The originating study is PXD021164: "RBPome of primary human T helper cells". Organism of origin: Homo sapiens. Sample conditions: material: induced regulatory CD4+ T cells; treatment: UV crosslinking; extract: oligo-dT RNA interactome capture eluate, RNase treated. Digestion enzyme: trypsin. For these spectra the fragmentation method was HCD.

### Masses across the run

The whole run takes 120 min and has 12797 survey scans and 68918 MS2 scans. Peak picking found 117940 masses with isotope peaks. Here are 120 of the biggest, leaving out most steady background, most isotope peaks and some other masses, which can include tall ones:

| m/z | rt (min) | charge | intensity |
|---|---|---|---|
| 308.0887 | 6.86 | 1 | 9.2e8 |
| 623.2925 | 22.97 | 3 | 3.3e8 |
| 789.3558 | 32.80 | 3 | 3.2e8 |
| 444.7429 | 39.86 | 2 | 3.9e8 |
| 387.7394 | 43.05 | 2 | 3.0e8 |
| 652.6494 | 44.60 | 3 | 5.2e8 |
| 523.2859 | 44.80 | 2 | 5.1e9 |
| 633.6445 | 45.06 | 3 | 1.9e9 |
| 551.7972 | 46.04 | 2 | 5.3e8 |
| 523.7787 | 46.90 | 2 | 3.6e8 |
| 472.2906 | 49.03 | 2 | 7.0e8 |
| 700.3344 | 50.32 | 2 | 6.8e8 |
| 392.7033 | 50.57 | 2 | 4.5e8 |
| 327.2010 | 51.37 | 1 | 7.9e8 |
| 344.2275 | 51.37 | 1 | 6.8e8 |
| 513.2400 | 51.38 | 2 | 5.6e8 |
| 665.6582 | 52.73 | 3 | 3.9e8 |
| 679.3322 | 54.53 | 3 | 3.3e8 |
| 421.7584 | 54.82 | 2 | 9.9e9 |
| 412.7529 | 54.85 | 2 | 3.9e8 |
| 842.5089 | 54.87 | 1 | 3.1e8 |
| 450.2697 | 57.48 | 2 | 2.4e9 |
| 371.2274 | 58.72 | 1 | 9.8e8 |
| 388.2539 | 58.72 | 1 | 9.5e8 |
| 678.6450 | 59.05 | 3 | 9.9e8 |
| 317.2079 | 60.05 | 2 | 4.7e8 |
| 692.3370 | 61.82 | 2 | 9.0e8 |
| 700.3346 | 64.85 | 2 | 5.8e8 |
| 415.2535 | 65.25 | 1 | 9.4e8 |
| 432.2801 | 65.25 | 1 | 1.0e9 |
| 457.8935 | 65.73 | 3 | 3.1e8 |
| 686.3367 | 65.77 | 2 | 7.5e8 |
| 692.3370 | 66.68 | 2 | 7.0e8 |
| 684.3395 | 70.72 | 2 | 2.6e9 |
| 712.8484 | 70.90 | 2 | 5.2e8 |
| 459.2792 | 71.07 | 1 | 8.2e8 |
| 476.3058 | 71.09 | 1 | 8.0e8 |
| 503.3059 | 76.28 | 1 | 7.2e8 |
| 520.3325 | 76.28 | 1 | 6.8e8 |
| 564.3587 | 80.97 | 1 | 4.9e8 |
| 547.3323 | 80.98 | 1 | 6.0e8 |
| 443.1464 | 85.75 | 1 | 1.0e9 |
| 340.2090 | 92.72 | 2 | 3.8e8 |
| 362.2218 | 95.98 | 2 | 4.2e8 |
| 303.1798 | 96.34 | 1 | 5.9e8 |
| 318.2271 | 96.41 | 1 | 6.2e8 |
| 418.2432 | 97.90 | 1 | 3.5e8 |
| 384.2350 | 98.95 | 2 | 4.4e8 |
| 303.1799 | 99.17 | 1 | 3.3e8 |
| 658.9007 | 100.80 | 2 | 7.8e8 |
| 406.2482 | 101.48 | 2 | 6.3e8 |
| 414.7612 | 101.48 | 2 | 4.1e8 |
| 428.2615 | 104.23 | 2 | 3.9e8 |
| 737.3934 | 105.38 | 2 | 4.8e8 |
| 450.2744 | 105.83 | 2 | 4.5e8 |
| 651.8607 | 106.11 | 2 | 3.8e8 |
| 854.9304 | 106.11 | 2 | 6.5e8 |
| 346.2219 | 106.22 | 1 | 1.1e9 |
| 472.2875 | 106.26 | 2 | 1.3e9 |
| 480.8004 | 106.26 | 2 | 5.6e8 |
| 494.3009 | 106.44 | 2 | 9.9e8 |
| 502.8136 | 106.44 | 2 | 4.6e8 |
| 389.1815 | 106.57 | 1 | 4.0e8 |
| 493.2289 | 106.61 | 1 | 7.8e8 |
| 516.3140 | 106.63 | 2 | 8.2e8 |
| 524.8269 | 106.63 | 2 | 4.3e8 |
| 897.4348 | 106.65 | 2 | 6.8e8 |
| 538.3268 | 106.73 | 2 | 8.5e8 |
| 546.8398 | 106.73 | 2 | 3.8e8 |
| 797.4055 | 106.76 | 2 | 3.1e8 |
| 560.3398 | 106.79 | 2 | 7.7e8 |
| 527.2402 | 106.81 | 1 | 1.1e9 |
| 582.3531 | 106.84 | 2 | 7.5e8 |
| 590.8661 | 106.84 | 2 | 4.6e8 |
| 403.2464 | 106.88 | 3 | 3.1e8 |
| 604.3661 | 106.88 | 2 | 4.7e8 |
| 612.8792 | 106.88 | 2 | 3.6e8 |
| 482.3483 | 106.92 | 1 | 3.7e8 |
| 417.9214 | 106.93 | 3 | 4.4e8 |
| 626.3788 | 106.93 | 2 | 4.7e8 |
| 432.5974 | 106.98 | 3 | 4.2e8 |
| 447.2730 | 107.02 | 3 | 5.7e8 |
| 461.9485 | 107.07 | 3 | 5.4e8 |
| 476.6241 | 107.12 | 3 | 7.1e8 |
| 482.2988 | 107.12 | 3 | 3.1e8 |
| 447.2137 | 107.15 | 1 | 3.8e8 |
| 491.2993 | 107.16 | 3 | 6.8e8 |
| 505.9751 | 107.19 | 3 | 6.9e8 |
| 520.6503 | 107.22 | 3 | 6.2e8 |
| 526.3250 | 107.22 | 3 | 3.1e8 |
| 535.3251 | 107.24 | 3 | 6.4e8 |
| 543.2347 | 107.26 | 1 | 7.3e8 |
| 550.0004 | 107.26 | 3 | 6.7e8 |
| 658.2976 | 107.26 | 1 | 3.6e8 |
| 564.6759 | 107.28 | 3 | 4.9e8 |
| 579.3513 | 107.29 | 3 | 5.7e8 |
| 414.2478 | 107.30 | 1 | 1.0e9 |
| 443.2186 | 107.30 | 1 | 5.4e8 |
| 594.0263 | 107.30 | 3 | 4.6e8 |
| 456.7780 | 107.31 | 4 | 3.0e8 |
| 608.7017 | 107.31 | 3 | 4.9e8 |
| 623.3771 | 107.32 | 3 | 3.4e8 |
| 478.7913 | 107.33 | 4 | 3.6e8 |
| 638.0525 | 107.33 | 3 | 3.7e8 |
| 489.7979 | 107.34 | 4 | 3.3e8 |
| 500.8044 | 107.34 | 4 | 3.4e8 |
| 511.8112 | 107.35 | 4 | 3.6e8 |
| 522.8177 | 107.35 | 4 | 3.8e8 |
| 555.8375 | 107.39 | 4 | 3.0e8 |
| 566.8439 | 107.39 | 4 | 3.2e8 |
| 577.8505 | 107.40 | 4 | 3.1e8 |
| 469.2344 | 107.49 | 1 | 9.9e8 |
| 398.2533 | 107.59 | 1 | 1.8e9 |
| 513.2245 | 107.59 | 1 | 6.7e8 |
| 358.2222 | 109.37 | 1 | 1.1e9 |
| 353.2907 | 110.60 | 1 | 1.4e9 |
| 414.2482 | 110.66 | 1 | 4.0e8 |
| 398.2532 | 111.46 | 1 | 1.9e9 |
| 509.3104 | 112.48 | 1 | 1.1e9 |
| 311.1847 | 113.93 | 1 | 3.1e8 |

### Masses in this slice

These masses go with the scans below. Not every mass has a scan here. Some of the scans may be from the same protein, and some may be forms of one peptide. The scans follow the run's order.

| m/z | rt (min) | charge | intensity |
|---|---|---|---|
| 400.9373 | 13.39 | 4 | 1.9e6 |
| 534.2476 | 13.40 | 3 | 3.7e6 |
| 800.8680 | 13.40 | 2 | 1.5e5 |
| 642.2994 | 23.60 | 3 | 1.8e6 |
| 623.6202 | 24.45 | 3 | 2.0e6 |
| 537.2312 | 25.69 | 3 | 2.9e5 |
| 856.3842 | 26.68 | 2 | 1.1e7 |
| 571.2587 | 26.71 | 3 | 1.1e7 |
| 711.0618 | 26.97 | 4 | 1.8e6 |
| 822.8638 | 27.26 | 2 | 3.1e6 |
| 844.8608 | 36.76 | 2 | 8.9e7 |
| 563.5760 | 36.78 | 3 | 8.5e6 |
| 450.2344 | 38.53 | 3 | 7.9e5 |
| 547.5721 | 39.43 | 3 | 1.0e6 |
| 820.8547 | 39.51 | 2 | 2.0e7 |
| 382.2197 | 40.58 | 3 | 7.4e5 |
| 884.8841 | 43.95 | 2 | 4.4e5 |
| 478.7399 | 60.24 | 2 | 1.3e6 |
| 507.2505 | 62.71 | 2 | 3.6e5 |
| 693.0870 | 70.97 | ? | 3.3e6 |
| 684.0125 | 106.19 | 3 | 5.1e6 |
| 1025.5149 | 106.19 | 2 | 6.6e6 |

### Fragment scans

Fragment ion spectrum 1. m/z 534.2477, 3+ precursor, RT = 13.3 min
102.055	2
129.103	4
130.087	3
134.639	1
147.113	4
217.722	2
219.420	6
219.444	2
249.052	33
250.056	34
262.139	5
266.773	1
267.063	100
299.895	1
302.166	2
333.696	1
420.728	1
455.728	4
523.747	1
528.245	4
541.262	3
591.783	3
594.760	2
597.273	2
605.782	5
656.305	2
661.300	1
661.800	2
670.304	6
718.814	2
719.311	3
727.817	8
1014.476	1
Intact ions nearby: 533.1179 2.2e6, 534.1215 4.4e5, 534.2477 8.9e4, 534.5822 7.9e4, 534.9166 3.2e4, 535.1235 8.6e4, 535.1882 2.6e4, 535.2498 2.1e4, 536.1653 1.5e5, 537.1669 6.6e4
Best match: QRQPREDGNEEDK (99%)
Marked peaks: 102.055 is imm. E | 129.103 is y1-H2O | 130.087 is y1-NH3 | 147.113 is y1 | 262.139 is y2 | 333.696 is b5²⁺ | 455.728 is b7²⁺ | 528.245 is p-H2O³⁺ | 541.262 is b9²⁺ | 594.760 is y10²⁺ | 597.273 is b10-NH3²⁺ | 605.782 is b10²⁺ | 661.300 is b11-H2O²⁺ | 661.800 is b11-H2O²⁺ iso1 | 670.304 is b11²⁺ | 718.814 is b12-H2O²⁺ | 719.311 is b12-NH3²⁺ | 727.817 is b12²⁺

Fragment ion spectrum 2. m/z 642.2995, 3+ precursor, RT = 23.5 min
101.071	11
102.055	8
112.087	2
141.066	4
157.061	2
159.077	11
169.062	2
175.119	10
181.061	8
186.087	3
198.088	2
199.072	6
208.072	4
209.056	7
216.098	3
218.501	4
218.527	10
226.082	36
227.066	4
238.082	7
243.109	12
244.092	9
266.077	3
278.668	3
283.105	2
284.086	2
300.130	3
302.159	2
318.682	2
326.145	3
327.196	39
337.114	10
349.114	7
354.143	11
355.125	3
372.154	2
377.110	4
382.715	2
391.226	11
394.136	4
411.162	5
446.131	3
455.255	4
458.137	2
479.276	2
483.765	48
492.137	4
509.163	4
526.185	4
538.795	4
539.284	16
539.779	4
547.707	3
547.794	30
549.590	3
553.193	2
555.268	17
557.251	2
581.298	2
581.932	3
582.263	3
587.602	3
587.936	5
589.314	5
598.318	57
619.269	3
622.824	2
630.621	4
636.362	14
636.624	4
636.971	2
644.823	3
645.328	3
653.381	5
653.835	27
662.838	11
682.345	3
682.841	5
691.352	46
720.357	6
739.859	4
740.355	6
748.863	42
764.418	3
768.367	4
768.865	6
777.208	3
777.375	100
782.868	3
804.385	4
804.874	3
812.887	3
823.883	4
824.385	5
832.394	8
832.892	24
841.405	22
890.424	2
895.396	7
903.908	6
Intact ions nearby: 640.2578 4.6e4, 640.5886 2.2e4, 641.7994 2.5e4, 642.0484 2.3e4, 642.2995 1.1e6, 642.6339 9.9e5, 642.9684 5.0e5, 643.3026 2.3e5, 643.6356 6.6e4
Best match: ENQGDE[Carbamidomethyl]TQGQQPPQRR (70%)
Marked peaks: 101.071 is imm. Q | 102.055 is a1 | 112.087 is imm. R-NH3 | 175.119 is y1 | 186.087 is internal-QG | 216.098 is a2 | 226.082 is b2-H2O | 227.066 is b2-NH3 | 243.109 is internal-NQ | 244.092 is b2 | 278.668 is y4²⁺ | 300.130 is internal-NQG | 318.682 is y5-NH3²⁺ | 327.196 is y5²⁺ | 354.143 is b3-H2O | 355.125 is b3-NH3 | 372.154 is b3 | 382.715 is y6-NH3²⁺ | 391.226 is y6²⁺ | 411.162 is b4-H2O | 455.255 is y7²⁺ | 479.276 is internal-PPQR | 483.765 is y8²⁺ | 526.185 is b5-H2O | 539.284 is y9-NH3²⁺ | 547.794 is y9²⁺ | 589.314 is y10-H2O²⁺ | 598.318 is y10²⁺ | 636.362 is y5-NH3 | 636.624 is p-NH3³⁺ | 653.381 is y5 | 682.345 is y11-H2O²⁺ | 682.841 is y11-NH3²⁺ | 691.352 is y11²⁺ | 739.859 is y12-H2O²⁺ | 740.355 is y12-NH3²⁺ | 748.863 is y12²⁺ | 764.418 is y6-NH3 | 768.367 is y13-H2O²⁺ | 768.865 is y13-NH3²⁺ | 777.375 is y13²⁺ | 832.394 is y14-H2O²⁺ | 832.892 is y14-NH3²⁺ | 841.405 is y14²⁺

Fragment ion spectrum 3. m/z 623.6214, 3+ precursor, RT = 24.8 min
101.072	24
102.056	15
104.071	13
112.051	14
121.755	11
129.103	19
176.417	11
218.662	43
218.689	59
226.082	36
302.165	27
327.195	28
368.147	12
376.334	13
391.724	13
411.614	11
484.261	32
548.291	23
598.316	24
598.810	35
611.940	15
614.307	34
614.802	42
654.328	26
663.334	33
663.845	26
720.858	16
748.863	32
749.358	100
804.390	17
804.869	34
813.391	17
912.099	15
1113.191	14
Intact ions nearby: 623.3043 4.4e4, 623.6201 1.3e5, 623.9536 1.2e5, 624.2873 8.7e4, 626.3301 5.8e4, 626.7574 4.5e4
Best match: ENQGDETQGQQ[Deamidated]PPQRR (55%) or ENQGDETQGQ[Deamidated]QPPQRR (30%) or ENQGDETQGQQPPQ[Deamidated]RR (10%)
Marked peaks, assuming the first: 101.072 is imm. Q | 102.056 is a1 | 226.082 is b2-H2O | 327.195 is y5²⁺ | 391.724 is y6²⁺ | 484.261 is y8²⁺ | 548.291 is y9²⁺ | 598.810 is y10²⁺ | 654.328 is y11-H2O²⁺ | 663.334 is y11²⁺ | 720.858 is y12²⁺ | 749.358 is y13²⁺ | 804.390 is y14-H2O²⁺ | 804.869 is y14-NH3²⁺ | 813.391 is y14²⁺

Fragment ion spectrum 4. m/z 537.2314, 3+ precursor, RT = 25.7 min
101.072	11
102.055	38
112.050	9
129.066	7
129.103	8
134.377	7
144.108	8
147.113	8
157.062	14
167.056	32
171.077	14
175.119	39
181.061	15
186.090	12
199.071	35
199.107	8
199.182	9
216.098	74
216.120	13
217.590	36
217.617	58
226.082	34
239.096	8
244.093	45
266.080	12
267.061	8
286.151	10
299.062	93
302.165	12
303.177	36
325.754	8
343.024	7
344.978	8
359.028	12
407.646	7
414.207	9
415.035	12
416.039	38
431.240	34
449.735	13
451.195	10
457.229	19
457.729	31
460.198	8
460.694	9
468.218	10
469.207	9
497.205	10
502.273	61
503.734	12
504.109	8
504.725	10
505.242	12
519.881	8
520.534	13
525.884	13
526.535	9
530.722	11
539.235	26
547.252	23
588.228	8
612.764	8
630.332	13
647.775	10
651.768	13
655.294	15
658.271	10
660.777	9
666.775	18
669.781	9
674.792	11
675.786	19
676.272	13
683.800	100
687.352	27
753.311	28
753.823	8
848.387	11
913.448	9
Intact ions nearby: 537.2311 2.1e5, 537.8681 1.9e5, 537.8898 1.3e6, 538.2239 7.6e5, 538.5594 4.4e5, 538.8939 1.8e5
Best match: NEGSESAPEGQAQQR with a sodium ion in place of a proton (+21.982 Da) (unlocalised) (90%)
Marked peaks: 101.072 is imm. Q | 102.055 is imm. E | 175.119 is y1 | 216.098 is a2 | 216.120 is y3²⁺ | 226.082 is b2-H2O | 244.093 is b2 | 286.151 is y2-NH3 | 303.177 is y2 | 414.207 is y3-NH3 | 431.240 is y3 | 468.218 is y8²⁺ | 502.273 is y4 | 503.734 is y9²⁺ | 547.252 is y10²⁺ | 630.332 is y5 | 655.294 is y12²⁺ | 674.792 is y13-H2O²⁺ | 683.800 is y13²⁺ | 687.352 is y6

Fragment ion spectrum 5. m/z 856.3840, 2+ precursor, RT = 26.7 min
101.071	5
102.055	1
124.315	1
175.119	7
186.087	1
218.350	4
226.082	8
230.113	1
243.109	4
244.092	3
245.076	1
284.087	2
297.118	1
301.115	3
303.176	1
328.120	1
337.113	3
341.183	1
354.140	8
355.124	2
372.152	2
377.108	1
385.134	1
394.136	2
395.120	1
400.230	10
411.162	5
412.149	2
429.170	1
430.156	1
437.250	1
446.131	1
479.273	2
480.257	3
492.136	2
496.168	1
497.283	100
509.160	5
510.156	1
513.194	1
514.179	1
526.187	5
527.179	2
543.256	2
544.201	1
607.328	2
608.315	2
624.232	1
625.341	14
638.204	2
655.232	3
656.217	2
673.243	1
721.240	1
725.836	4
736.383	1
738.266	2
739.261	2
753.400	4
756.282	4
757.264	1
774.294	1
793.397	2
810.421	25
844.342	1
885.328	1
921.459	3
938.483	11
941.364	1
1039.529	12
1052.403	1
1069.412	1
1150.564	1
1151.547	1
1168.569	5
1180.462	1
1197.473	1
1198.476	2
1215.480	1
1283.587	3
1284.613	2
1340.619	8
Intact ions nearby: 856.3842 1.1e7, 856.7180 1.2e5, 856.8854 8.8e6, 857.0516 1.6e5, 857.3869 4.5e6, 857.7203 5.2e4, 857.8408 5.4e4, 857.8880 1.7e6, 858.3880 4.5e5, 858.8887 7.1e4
Best match: ENQGDETQGQQPPQR (99%)
Marked peaks: 101.071 is imm. Q | 102.055 is a1 | 175.119 is y1 | 186.087 is internal-QG | 226.082 is b2-H2O | 230.113 is internal-TQ | 243.109 is internal-NQ | 244.092 is b2 | 245.076 is internal-DE | 301.115 is internal-QGD | 303.176 is y2 | 354.140 is b3-H2O | 355.124 is b3-NH3 | 372.152 is b3 | 400.230 is y3 | 411.162 is b4-H2O | 412.149 is b4-NH3 | 429.170 is b4 | 430.156 is internal-QGDE | 479.273 is y4-H2O | 480.257 is y4-NH3 | 497.283 is y4 | 526.187 is b5-H2O | 544.201 is b5 | 608.315 is y5-NH3 | 625.341 is y5 | 655.232 is b6-H2O | 656.217 is b6-NH3 | 673.243 is b6 | 725.836 is y13-H2O²⁺ | 753.400 is y6 | 756.282 is b7-H2O | 757.264 is b7-NH3 | 774.294 is b7 | 793.397 is y7-NH3 | 810.421 is y7 | 885.328 is b8-NH3 | 921.459 is y8-NH3 | 938.483 is y8 | 941.364 is b9-H2O | 1039.529 is y9 | 1069.412 is b10-H2O | 1150.564 is y10-H2O | 1151.547 is y10-NH3 | 1168.569 is y10 | 1197.473 is b11-H2O | 1198.476 is b11-H2O iso1 | 1215.480 is b11 | 1283.587 is y11 | 1340.619 is y12

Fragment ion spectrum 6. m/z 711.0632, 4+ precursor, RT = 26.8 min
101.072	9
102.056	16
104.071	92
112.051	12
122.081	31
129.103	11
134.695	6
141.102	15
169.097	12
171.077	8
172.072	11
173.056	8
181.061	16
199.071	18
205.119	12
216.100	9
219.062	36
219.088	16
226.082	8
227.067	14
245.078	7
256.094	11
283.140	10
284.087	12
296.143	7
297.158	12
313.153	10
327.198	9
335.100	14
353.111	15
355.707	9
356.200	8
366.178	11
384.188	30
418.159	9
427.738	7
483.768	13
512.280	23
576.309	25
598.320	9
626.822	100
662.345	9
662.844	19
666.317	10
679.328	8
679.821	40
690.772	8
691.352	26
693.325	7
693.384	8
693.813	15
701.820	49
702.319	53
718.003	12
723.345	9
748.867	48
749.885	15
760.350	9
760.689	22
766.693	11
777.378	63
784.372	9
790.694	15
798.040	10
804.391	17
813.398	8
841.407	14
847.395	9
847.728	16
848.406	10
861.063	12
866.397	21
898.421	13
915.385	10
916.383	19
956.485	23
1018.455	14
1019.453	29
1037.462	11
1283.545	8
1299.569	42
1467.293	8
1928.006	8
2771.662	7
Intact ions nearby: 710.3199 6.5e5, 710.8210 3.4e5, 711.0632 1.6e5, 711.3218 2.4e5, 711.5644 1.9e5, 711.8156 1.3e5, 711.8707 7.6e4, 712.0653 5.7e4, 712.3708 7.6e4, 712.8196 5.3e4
Best match: not identified

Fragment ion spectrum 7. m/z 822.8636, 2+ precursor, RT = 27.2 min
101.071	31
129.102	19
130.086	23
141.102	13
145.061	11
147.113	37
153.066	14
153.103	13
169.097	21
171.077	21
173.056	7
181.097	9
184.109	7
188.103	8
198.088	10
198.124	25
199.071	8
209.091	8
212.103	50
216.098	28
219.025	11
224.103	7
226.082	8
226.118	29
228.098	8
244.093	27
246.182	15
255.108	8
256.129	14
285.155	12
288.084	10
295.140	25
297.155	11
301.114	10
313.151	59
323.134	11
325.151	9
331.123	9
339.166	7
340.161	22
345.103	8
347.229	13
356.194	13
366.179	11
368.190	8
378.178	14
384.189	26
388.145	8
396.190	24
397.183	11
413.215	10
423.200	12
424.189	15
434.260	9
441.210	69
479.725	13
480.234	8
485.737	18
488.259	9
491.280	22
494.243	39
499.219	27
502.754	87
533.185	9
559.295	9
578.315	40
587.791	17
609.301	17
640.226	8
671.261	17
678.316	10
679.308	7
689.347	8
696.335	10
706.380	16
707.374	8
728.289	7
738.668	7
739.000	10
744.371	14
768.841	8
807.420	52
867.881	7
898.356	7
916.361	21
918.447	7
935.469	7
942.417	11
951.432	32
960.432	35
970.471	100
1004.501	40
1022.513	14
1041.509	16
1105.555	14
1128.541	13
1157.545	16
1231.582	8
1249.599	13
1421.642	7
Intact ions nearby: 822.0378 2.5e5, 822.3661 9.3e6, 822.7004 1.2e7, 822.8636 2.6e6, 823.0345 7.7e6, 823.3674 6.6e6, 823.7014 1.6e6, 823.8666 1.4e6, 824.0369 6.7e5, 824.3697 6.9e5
Best match: none found

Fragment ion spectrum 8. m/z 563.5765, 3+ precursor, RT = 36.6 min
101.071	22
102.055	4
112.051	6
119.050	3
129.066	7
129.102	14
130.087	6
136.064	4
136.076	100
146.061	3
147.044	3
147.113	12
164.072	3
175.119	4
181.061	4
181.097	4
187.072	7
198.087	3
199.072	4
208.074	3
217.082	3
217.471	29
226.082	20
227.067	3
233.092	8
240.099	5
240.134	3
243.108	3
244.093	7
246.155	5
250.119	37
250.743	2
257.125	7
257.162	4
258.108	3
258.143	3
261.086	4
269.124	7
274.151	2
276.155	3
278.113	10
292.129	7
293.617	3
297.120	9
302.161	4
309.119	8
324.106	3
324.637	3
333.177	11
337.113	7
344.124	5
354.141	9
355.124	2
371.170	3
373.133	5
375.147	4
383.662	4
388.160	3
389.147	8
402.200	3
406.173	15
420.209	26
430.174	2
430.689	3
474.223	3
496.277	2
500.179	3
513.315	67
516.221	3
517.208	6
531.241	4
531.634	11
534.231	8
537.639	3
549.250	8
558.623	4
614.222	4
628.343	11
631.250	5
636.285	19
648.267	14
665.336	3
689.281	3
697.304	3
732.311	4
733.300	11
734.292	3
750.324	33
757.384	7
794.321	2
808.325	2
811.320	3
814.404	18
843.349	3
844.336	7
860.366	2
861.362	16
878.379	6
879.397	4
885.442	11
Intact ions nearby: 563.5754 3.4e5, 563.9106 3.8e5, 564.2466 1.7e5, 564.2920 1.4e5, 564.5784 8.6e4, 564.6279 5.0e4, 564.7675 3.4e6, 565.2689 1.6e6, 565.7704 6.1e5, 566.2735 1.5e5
Best match: NYQQNYQNSESGEK (99%)
Marked peaks: 101.071 is imm. Q | 102.055 is imm. E | 129.102 is y1-H2O | 130.087 is y1-NH3 | 136.076 is imm. Y | 147.113 is y1 | 187.072 is internal-GE | 199.072 is internal-SE-H2O | 217.082 is internal-SE | 243.108 is internal-QN | 250.119 is a2 | 257.125 is internal-QQ | 258.143 is y2-H2O | 261.086 is b2-NH3 | 276.155 is y2 | 278.113 is b2 | 292.129 is internal-YQ | 333.177 is y3 | 371.170 is internal-QQN | 388.160 is b3-H2O | 389.147 is b3-NH3 | 402.200 is y4-H2O | 406.173 is b3 | 420.209 is y4 | 430.689 is y8-H2O²⁺ | 516.221 is b4-H2O | 517.208 is b4-NH3 | 531.241 is y5-H2O | 534.231 is b4 | 549.250 is y5 | 631.250 is b5-NH3 | 636.285 is y6 | 648.267 is b5 | 697.304 is y12-H2O²⁺ | 732.311 is y7-H2O | 733.300 is y7-NH3 | 750.324 is y7 | 794.321 is b6-NH3 | 860.366 is y8-H2O | 861.362 is y8-NH3 | 878.379 is y8

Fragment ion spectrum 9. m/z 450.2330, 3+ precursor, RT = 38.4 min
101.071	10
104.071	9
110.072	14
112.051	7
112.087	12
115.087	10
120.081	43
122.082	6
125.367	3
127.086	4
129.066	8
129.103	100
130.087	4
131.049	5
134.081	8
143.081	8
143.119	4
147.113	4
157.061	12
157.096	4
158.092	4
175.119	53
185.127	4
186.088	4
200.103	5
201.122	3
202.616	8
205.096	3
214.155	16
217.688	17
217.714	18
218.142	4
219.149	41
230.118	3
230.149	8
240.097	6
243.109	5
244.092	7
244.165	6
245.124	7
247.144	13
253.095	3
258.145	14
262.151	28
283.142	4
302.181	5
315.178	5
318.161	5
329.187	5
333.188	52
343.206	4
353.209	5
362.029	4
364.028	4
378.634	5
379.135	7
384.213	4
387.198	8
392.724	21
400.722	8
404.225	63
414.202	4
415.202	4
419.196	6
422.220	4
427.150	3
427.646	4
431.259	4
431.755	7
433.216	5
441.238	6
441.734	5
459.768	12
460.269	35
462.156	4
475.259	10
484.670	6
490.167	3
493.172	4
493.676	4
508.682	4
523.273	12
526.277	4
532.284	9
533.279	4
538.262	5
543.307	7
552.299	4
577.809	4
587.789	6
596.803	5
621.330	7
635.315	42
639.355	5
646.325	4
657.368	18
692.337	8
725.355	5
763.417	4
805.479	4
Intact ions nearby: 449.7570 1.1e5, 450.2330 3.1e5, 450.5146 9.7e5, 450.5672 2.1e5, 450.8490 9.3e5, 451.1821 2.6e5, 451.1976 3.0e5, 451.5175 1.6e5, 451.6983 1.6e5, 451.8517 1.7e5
Best match: [Carbamidomethyl]-VEQATKPSFER (85%)
Marked peaks: 101.071 is imm. Q | 112.087 is imm. R-NH3 | 120.081 is imm. F | 129.103 is a1 | 157.096 is b1 | 158.092 is y1-NH3 | 175.119 is y1 | 258.145 is a2 | 318.161 is y5²⁺ | 414.202 is b3 | 433.216 is y3-H2O | 523.273 is b9²⁺ | 532.284 is y9²⁺ | 538.262 is y4 | 587.789 is b10²⁺ | 596.803 is y10²⁺ | 635.315 is y5 | 763.417 is y6

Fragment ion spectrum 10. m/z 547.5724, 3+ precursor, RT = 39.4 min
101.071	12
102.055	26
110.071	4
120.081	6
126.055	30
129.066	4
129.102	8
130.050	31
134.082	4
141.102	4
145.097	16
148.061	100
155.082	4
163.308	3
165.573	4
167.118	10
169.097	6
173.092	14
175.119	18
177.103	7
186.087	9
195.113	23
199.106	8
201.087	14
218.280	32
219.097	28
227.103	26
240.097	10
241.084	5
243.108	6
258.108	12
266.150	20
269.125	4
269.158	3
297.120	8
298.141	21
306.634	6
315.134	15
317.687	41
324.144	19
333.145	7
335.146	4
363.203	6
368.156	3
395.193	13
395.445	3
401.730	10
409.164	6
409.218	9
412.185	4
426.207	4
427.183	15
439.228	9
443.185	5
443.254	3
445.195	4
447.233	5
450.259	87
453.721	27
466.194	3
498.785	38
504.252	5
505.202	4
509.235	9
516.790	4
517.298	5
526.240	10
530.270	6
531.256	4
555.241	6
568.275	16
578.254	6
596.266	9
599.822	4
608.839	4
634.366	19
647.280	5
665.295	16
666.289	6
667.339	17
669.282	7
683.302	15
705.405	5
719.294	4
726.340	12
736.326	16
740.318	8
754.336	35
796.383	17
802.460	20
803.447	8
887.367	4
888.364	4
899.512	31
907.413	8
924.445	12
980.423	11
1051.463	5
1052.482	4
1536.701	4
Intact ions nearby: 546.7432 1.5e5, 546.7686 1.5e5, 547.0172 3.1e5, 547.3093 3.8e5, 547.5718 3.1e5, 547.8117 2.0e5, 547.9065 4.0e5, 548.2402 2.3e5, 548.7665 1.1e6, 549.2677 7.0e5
Best match: PPAENSSAPEAEQGGAE (99%)
Marked peaks: 101.071 is imm. Q | 102.055 is imm. E | 130.050 is y1-H2O | 148.061 is y1 | 167.118 is a2 | 177.103 is b2-H2O | 186.087 is internal-GGA | 195.113 is b2 | 201.087 is y2-H2O | 219.097 is y2 | 243.108 is internal-QGG | 258.108 is y3-H2O | 266.150 is b3 | 298.141 is internal-PAE | 315.134 is y4-H2O | 333.145 is y4 | 395.193 is b4 | 412.185 is internal-PAEN | 427.183 is internal-PEAE | 443.185 is y5-H2O | 509.235 is b5 | 555.241 is internal-PEAEQ | 568.275 is a6 | 578.254 is b6-H2O | 596.266 is b6 | 665.295 is b7-H2O | 683.302 is b7 | 726.340 is a8 | 736.326 is b8-H2O | 754.336 is b8 | 887.367 is y9 | 888.364 is y9 iso1 | 980.423 is b10 | 1051.463 is b11

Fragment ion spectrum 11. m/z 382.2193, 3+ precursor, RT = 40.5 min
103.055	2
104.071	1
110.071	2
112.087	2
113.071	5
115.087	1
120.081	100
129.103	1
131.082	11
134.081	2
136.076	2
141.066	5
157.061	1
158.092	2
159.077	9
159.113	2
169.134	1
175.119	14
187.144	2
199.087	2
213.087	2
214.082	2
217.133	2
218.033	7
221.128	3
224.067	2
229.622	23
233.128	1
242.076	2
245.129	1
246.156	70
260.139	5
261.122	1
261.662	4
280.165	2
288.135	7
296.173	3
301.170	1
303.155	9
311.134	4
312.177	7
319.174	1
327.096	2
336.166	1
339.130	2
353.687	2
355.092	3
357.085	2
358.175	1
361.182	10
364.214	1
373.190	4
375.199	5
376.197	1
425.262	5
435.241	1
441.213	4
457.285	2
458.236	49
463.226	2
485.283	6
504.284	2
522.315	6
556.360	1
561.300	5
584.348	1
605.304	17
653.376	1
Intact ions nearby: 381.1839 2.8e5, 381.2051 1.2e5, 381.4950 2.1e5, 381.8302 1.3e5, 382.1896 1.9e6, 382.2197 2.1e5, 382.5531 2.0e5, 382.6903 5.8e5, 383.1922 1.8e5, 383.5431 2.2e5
Best match: unidentified

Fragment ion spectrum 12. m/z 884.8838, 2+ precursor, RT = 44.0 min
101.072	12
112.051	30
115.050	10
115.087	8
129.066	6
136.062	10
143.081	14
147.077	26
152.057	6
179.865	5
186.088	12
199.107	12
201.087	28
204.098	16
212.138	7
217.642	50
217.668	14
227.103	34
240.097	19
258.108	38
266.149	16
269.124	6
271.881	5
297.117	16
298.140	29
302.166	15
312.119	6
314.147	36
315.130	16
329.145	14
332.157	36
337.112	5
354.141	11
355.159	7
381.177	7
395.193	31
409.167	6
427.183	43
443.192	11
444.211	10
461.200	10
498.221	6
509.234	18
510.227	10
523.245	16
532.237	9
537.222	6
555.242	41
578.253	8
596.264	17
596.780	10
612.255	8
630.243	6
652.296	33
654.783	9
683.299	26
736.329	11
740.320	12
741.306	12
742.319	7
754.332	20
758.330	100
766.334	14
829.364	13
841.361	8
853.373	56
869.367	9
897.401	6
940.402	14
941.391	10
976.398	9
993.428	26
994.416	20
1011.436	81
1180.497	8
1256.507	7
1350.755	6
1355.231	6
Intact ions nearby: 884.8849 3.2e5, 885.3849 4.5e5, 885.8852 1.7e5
Best match: AADPPAENSSAPEAEQGGA (99%)
Marked peaks: 101.072 is imm. Q | 115.050 is internal-GG | 115.087 is a2 | 129.066 is y2-H2O | 143.081 is b2 | 147.077 is y2 | 186.088 is y3-H2O | 199.107 is internal-PE-CO | 201.087 is internal-AE | 204.098 is y3 | 227.103 is internal-PE | 240.097 is b3-H2O | 258.108 is b3 | 266.149 is internal-PPA | 298.140 is internal-PAE | 314.147 is y4-H2O | 315.130 is y4-NH3 | 329.145 is internal-AEQ | 332.157 is y4 | 355.159 is b4 | 381.177 is internal-ADPP | 395.193 is internal-PPAE | 427.183 is internal-PEAE | 443.192 is y5-H2O | 461.200 is y5 | 509.234 is internal-PPAEN | 523.245 is b6 | 532.237 is y6 | 555.242 is internal-PEAEQ | 596.264 is internal-PPAENS | 652.296 is b7 | 740.320 is y8-H2O | 741.306 is y8-NH3 | 758.330 is y8 | 766.334 is b8 | 829.364 is y9 | 853.373 is b9 | 940.402 is b10 | 993.428 is b11-H2O | 994.416 is b11-NH3 | 1011.436 is b11

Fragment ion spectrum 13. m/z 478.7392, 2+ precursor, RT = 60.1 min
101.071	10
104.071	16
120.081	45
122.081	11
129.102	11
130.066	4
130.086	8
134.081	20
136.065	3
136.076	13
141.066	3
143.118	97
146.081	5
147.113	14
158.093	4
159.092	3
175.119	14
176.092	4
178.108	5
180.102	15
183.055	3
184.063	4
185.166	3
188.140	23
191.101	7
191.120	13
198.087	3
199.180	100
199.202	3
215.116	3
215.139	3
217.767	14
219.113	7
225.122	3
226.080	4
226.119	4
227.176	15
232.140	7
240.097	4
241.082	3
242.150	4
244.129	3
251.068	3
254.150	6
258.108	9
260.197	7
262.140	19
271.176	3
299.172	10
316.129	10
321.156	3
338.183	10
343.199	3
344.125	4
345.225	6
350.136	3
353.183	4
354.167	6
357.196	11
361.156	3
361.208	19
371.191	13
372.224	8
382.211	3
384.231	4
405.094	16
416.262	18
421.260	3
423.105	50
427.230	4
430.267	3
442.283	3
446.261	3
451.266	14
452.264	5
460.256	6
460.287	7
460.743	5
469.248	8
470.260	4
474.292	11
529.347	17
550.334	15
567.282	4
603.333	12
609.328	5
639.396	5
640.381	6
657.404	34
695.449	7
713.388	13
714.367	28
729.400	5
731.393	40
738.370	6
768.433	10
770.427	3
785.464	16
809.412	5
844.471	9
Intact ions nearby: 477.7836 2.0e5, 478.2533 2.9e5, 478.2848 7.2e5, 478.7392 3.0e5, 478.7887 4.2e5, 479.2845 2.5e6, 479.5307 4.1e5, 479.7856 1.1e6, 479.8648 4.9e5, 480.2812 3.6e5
Best match: FAEYGEIK (90%)
Marked peaks: 120.081 is imm. F | 129.102 is y1-H2O | 130.086 is y1-NH3 | 136.076 is imm. Y | 147.113 is y1 | 191.120 is a2 | 219.113 is b2 | 260.197 is y2 | 446.261 is y4 | 609.328 is y5 | 738.370 is y6 | 809.412 is y7

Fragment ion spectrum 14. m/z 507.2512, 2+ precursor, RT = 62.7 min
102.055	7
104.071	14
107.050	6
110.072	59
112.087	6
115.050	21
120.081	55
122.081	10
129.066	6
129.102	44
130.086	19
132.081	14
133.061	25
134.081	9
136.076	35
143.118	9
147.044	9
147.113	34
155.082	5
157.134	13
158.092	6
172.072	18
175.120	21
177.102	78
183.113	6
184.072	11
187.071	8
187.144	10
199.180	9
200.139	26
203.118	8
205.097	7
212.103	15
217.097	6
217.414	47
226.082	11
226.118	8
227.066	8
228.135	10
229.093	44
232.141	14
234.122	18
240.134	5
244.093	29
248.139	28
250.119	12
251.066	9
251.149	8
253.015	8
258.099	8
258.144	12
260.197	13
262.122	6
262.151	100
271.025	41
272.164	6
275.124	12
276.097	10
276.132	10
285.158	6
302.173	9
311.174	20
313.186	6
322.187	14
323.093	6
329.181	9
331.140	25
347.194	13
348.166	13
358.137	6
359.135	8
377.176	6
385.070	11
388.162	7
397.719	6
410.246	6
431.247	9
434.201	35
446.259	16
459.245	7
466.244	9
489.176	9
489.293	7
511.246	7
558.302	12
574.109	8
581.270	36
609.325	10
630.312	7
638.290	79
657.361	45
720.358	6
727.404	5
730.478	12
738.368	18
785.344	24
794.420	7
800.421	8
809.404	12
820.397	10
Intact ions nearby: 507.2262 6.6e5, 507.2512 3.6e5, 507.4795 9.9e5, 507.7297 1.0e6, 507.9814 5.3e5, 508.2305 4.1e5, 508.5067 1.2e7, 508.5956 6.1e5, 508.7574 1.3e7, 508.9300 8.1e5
Compared with scan 13, this peptide measures about 57.02 Da heavier. The peaks in common include that scan's y1, y2, y4, y5, y6 and y7. Shifted by that mass: scan 13's b2 to 276.132.
Best match: [Carbamidomethyl]-FAEYGEIK (70%)
Marked peaks: 102.055 is imm. E | 120.081 is imm. F | 129.102 is y1-H2O | 130.086 is y1-NH3 | 136.076 is imm. Y | 147.113 is y1 | 177.102 is a1 | 205.097 is b1 | 248.139 is a2 | 260.197 is y2 | 276.132 is b2 | 446.259 is y4 | 609.325 is y5 | 720.358 is y6-H2O | 738.368 is y6 | 809.404 is y7

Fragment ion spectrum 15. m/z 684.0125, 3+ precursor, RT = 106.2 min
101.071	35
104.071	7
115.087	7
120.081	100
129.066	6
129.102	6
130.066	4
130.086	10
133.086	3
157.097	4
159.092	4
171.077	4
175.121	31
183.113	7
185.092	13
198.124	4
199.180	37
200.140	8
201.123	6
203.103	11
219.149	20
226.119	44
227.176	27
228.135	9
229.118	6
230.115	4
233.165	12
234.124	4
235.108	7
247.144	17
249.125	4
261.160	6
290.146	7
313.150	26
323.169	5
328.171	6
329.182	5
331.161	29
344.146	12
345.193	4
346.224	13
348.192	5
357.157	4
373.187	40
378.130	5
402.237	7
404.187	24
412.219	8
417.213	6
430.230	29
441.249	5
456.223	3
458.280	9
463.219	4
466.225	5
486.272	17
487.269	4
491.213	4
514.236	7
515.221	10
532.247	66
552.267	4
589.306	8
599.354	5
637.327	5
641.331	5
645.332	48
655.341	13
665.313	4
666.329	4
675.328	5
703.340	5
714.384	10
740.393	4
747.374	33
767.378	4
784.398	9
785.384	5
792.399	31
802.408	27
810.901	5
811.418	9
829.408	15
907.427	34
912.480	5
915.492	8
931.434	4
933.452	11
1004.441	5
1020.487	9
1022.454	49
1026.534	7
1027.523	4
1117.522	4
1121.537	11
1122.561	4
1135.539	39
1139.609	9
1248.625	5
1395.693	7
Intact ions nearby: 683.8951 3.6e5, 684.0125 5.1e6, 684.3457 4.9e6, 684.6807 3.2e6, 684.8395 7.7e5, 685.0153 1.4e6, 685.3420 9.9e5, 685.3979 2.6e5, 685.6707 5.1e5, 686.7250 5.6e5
Best match: TTQVPQFILDDFIQNDR (99%)
Marked peaks: 101.071 is imm. Q | 120.081 is imm. F | 175.121 is y1 | 185.092 is b2-H2O | 198.124 is internal-PQ-CO | 199.180 is internal-IL-CO | 200.140 is internal-QV-CO | 201.123 is internal-LD-CO | 203.103 is b2 | 226.119 is internal-PQ | 227.176 is internal-IL | 228.135 is internal-QV | 229.118 is internal-LD | 230.115 is internal-TQ | 233.165 is internal-FI-CO | 261.160 is internal-FI | 290.146 is y2 | 313.150 is b3-H2O | 323.169 is y5²⁺ | 329.182 is internal-TQV | 331.161 is b3 | 344.146 is internal-LDD | 373.187 is internal-PQF | 378.130 is internal-DDF | 402.237 is a4 | 404.187 is y3 | 412.219 is b4-H2O | 430.230 is b4 | 486.272 is internal-PQFI | 491.213 is internal-LDDF | 514.236 is y4-H2O | 515.221 is y4-NH3 | 532.247 is y4 | 599.354 is internal-PQFIL | 637.327 is b6-H2O | 645.332 is y5 | 655.341 is b6 | 714.384 is internal-PQFILD | 784.398 is b7-H2O | 785.384 is b7-NH3 | 792.399 is y6 | 802.408 is b7 | 810.901 is y13²⁺ | 907.427 is y7 | 915.492 is b8 | 1004.441 is y8-H2O | 1022.454 is y8 | 1117.522 is y9-H2O | 1135.539 is y9 | 1248.625 is y10 | 1395.693 is y11
Likely interfering peptide: VFTSWTGGGAAASR (2+), giving 247.144 is b2 | 348.192 is b3 | 589.306 is y7 | 747.374 is y9 | 933.452 is y10 | 1020.487 is y11 | 1121.537 is y12

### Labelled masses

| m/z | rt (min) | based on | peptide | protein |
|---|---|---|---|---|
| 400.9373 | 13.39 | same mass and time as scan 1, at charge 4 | QRQPREDGNEEDK | YBX1 |
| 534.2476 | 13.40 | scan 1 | QRQPREDGNEEDK | YBX1 |
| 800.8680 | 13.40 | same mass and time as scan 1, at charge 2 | QRQPREDGNEEDK | YBX1 |
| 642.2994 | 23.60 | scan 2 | ENQGDE[Carbamidomethyl]TQGQQPPQRR (uncertain) | YBX1, if the peptide is right |
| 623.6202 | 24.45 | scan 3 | ENQGDETQGQQ[Deamidated]PPQRR (site uncertain) | YBX1 |
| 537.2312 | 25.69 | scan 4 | NEGSESAPEGQAQQR and a sodium ion in place of a proton (+21.982 Da), position not fixed by the fragments | YBX1 |
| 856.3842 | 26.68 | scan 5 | ENQGDETQGQQPPQR | YBX1 |
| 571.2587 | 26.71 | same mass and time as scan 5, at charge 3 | ENQGDETQGQQPPQR | YBX1 |
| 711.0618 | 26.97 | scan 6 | unknown | - |
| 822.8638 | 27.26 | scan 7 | unknown | - |
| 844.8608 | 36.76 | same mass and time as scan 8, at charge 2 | NYQQNYQNSESGEK | YBX1 |
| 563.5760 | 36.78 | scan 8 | NYQQNYQNSESGEK | YBX1 |
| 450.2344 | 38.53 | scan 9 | [Carbamidomethyl]-VEQATKPSFER | RBMXL1 |
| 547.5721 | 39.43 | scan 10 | PPAENSSAPEAEQGGAE | YBX1 |
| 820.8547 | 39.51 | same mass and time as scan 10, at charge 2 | PPAENSSAPEAEQGGAE | YBX1 |
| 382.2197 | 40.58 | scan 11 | unknown | - |
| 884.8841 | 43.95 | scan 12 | AADPPAENSSAPEAEQGGA | YBX1 |
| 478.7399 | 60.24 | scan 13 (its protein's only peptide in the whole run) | FAEYGEIK | RBM8A (rests on one peptide) |
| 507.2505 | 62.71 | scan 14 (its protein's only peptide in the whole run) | [Carbamidomethyl]-FAEYGEIK (uncertain) | RBM8A, if the peptide is right (rests on one peptide) |
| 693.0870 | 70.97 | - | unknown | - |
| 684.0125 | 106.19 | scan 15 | TTQVPQFILDDFIQNDR | DHX9 |
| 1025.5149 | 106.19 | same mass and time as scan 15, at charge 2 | TTQVPQFILDDFIQNDR | DHX9 |

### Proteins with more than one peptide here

- Scans 1, 3, 4, 5, 8, 10 and 12: 7 peptides of Y-box-binding protein 1 (YBX1, P67809). These scans cover residues 157-185, 252-280 and 305-324 of its 324 residues. Scan 2 may belong here too.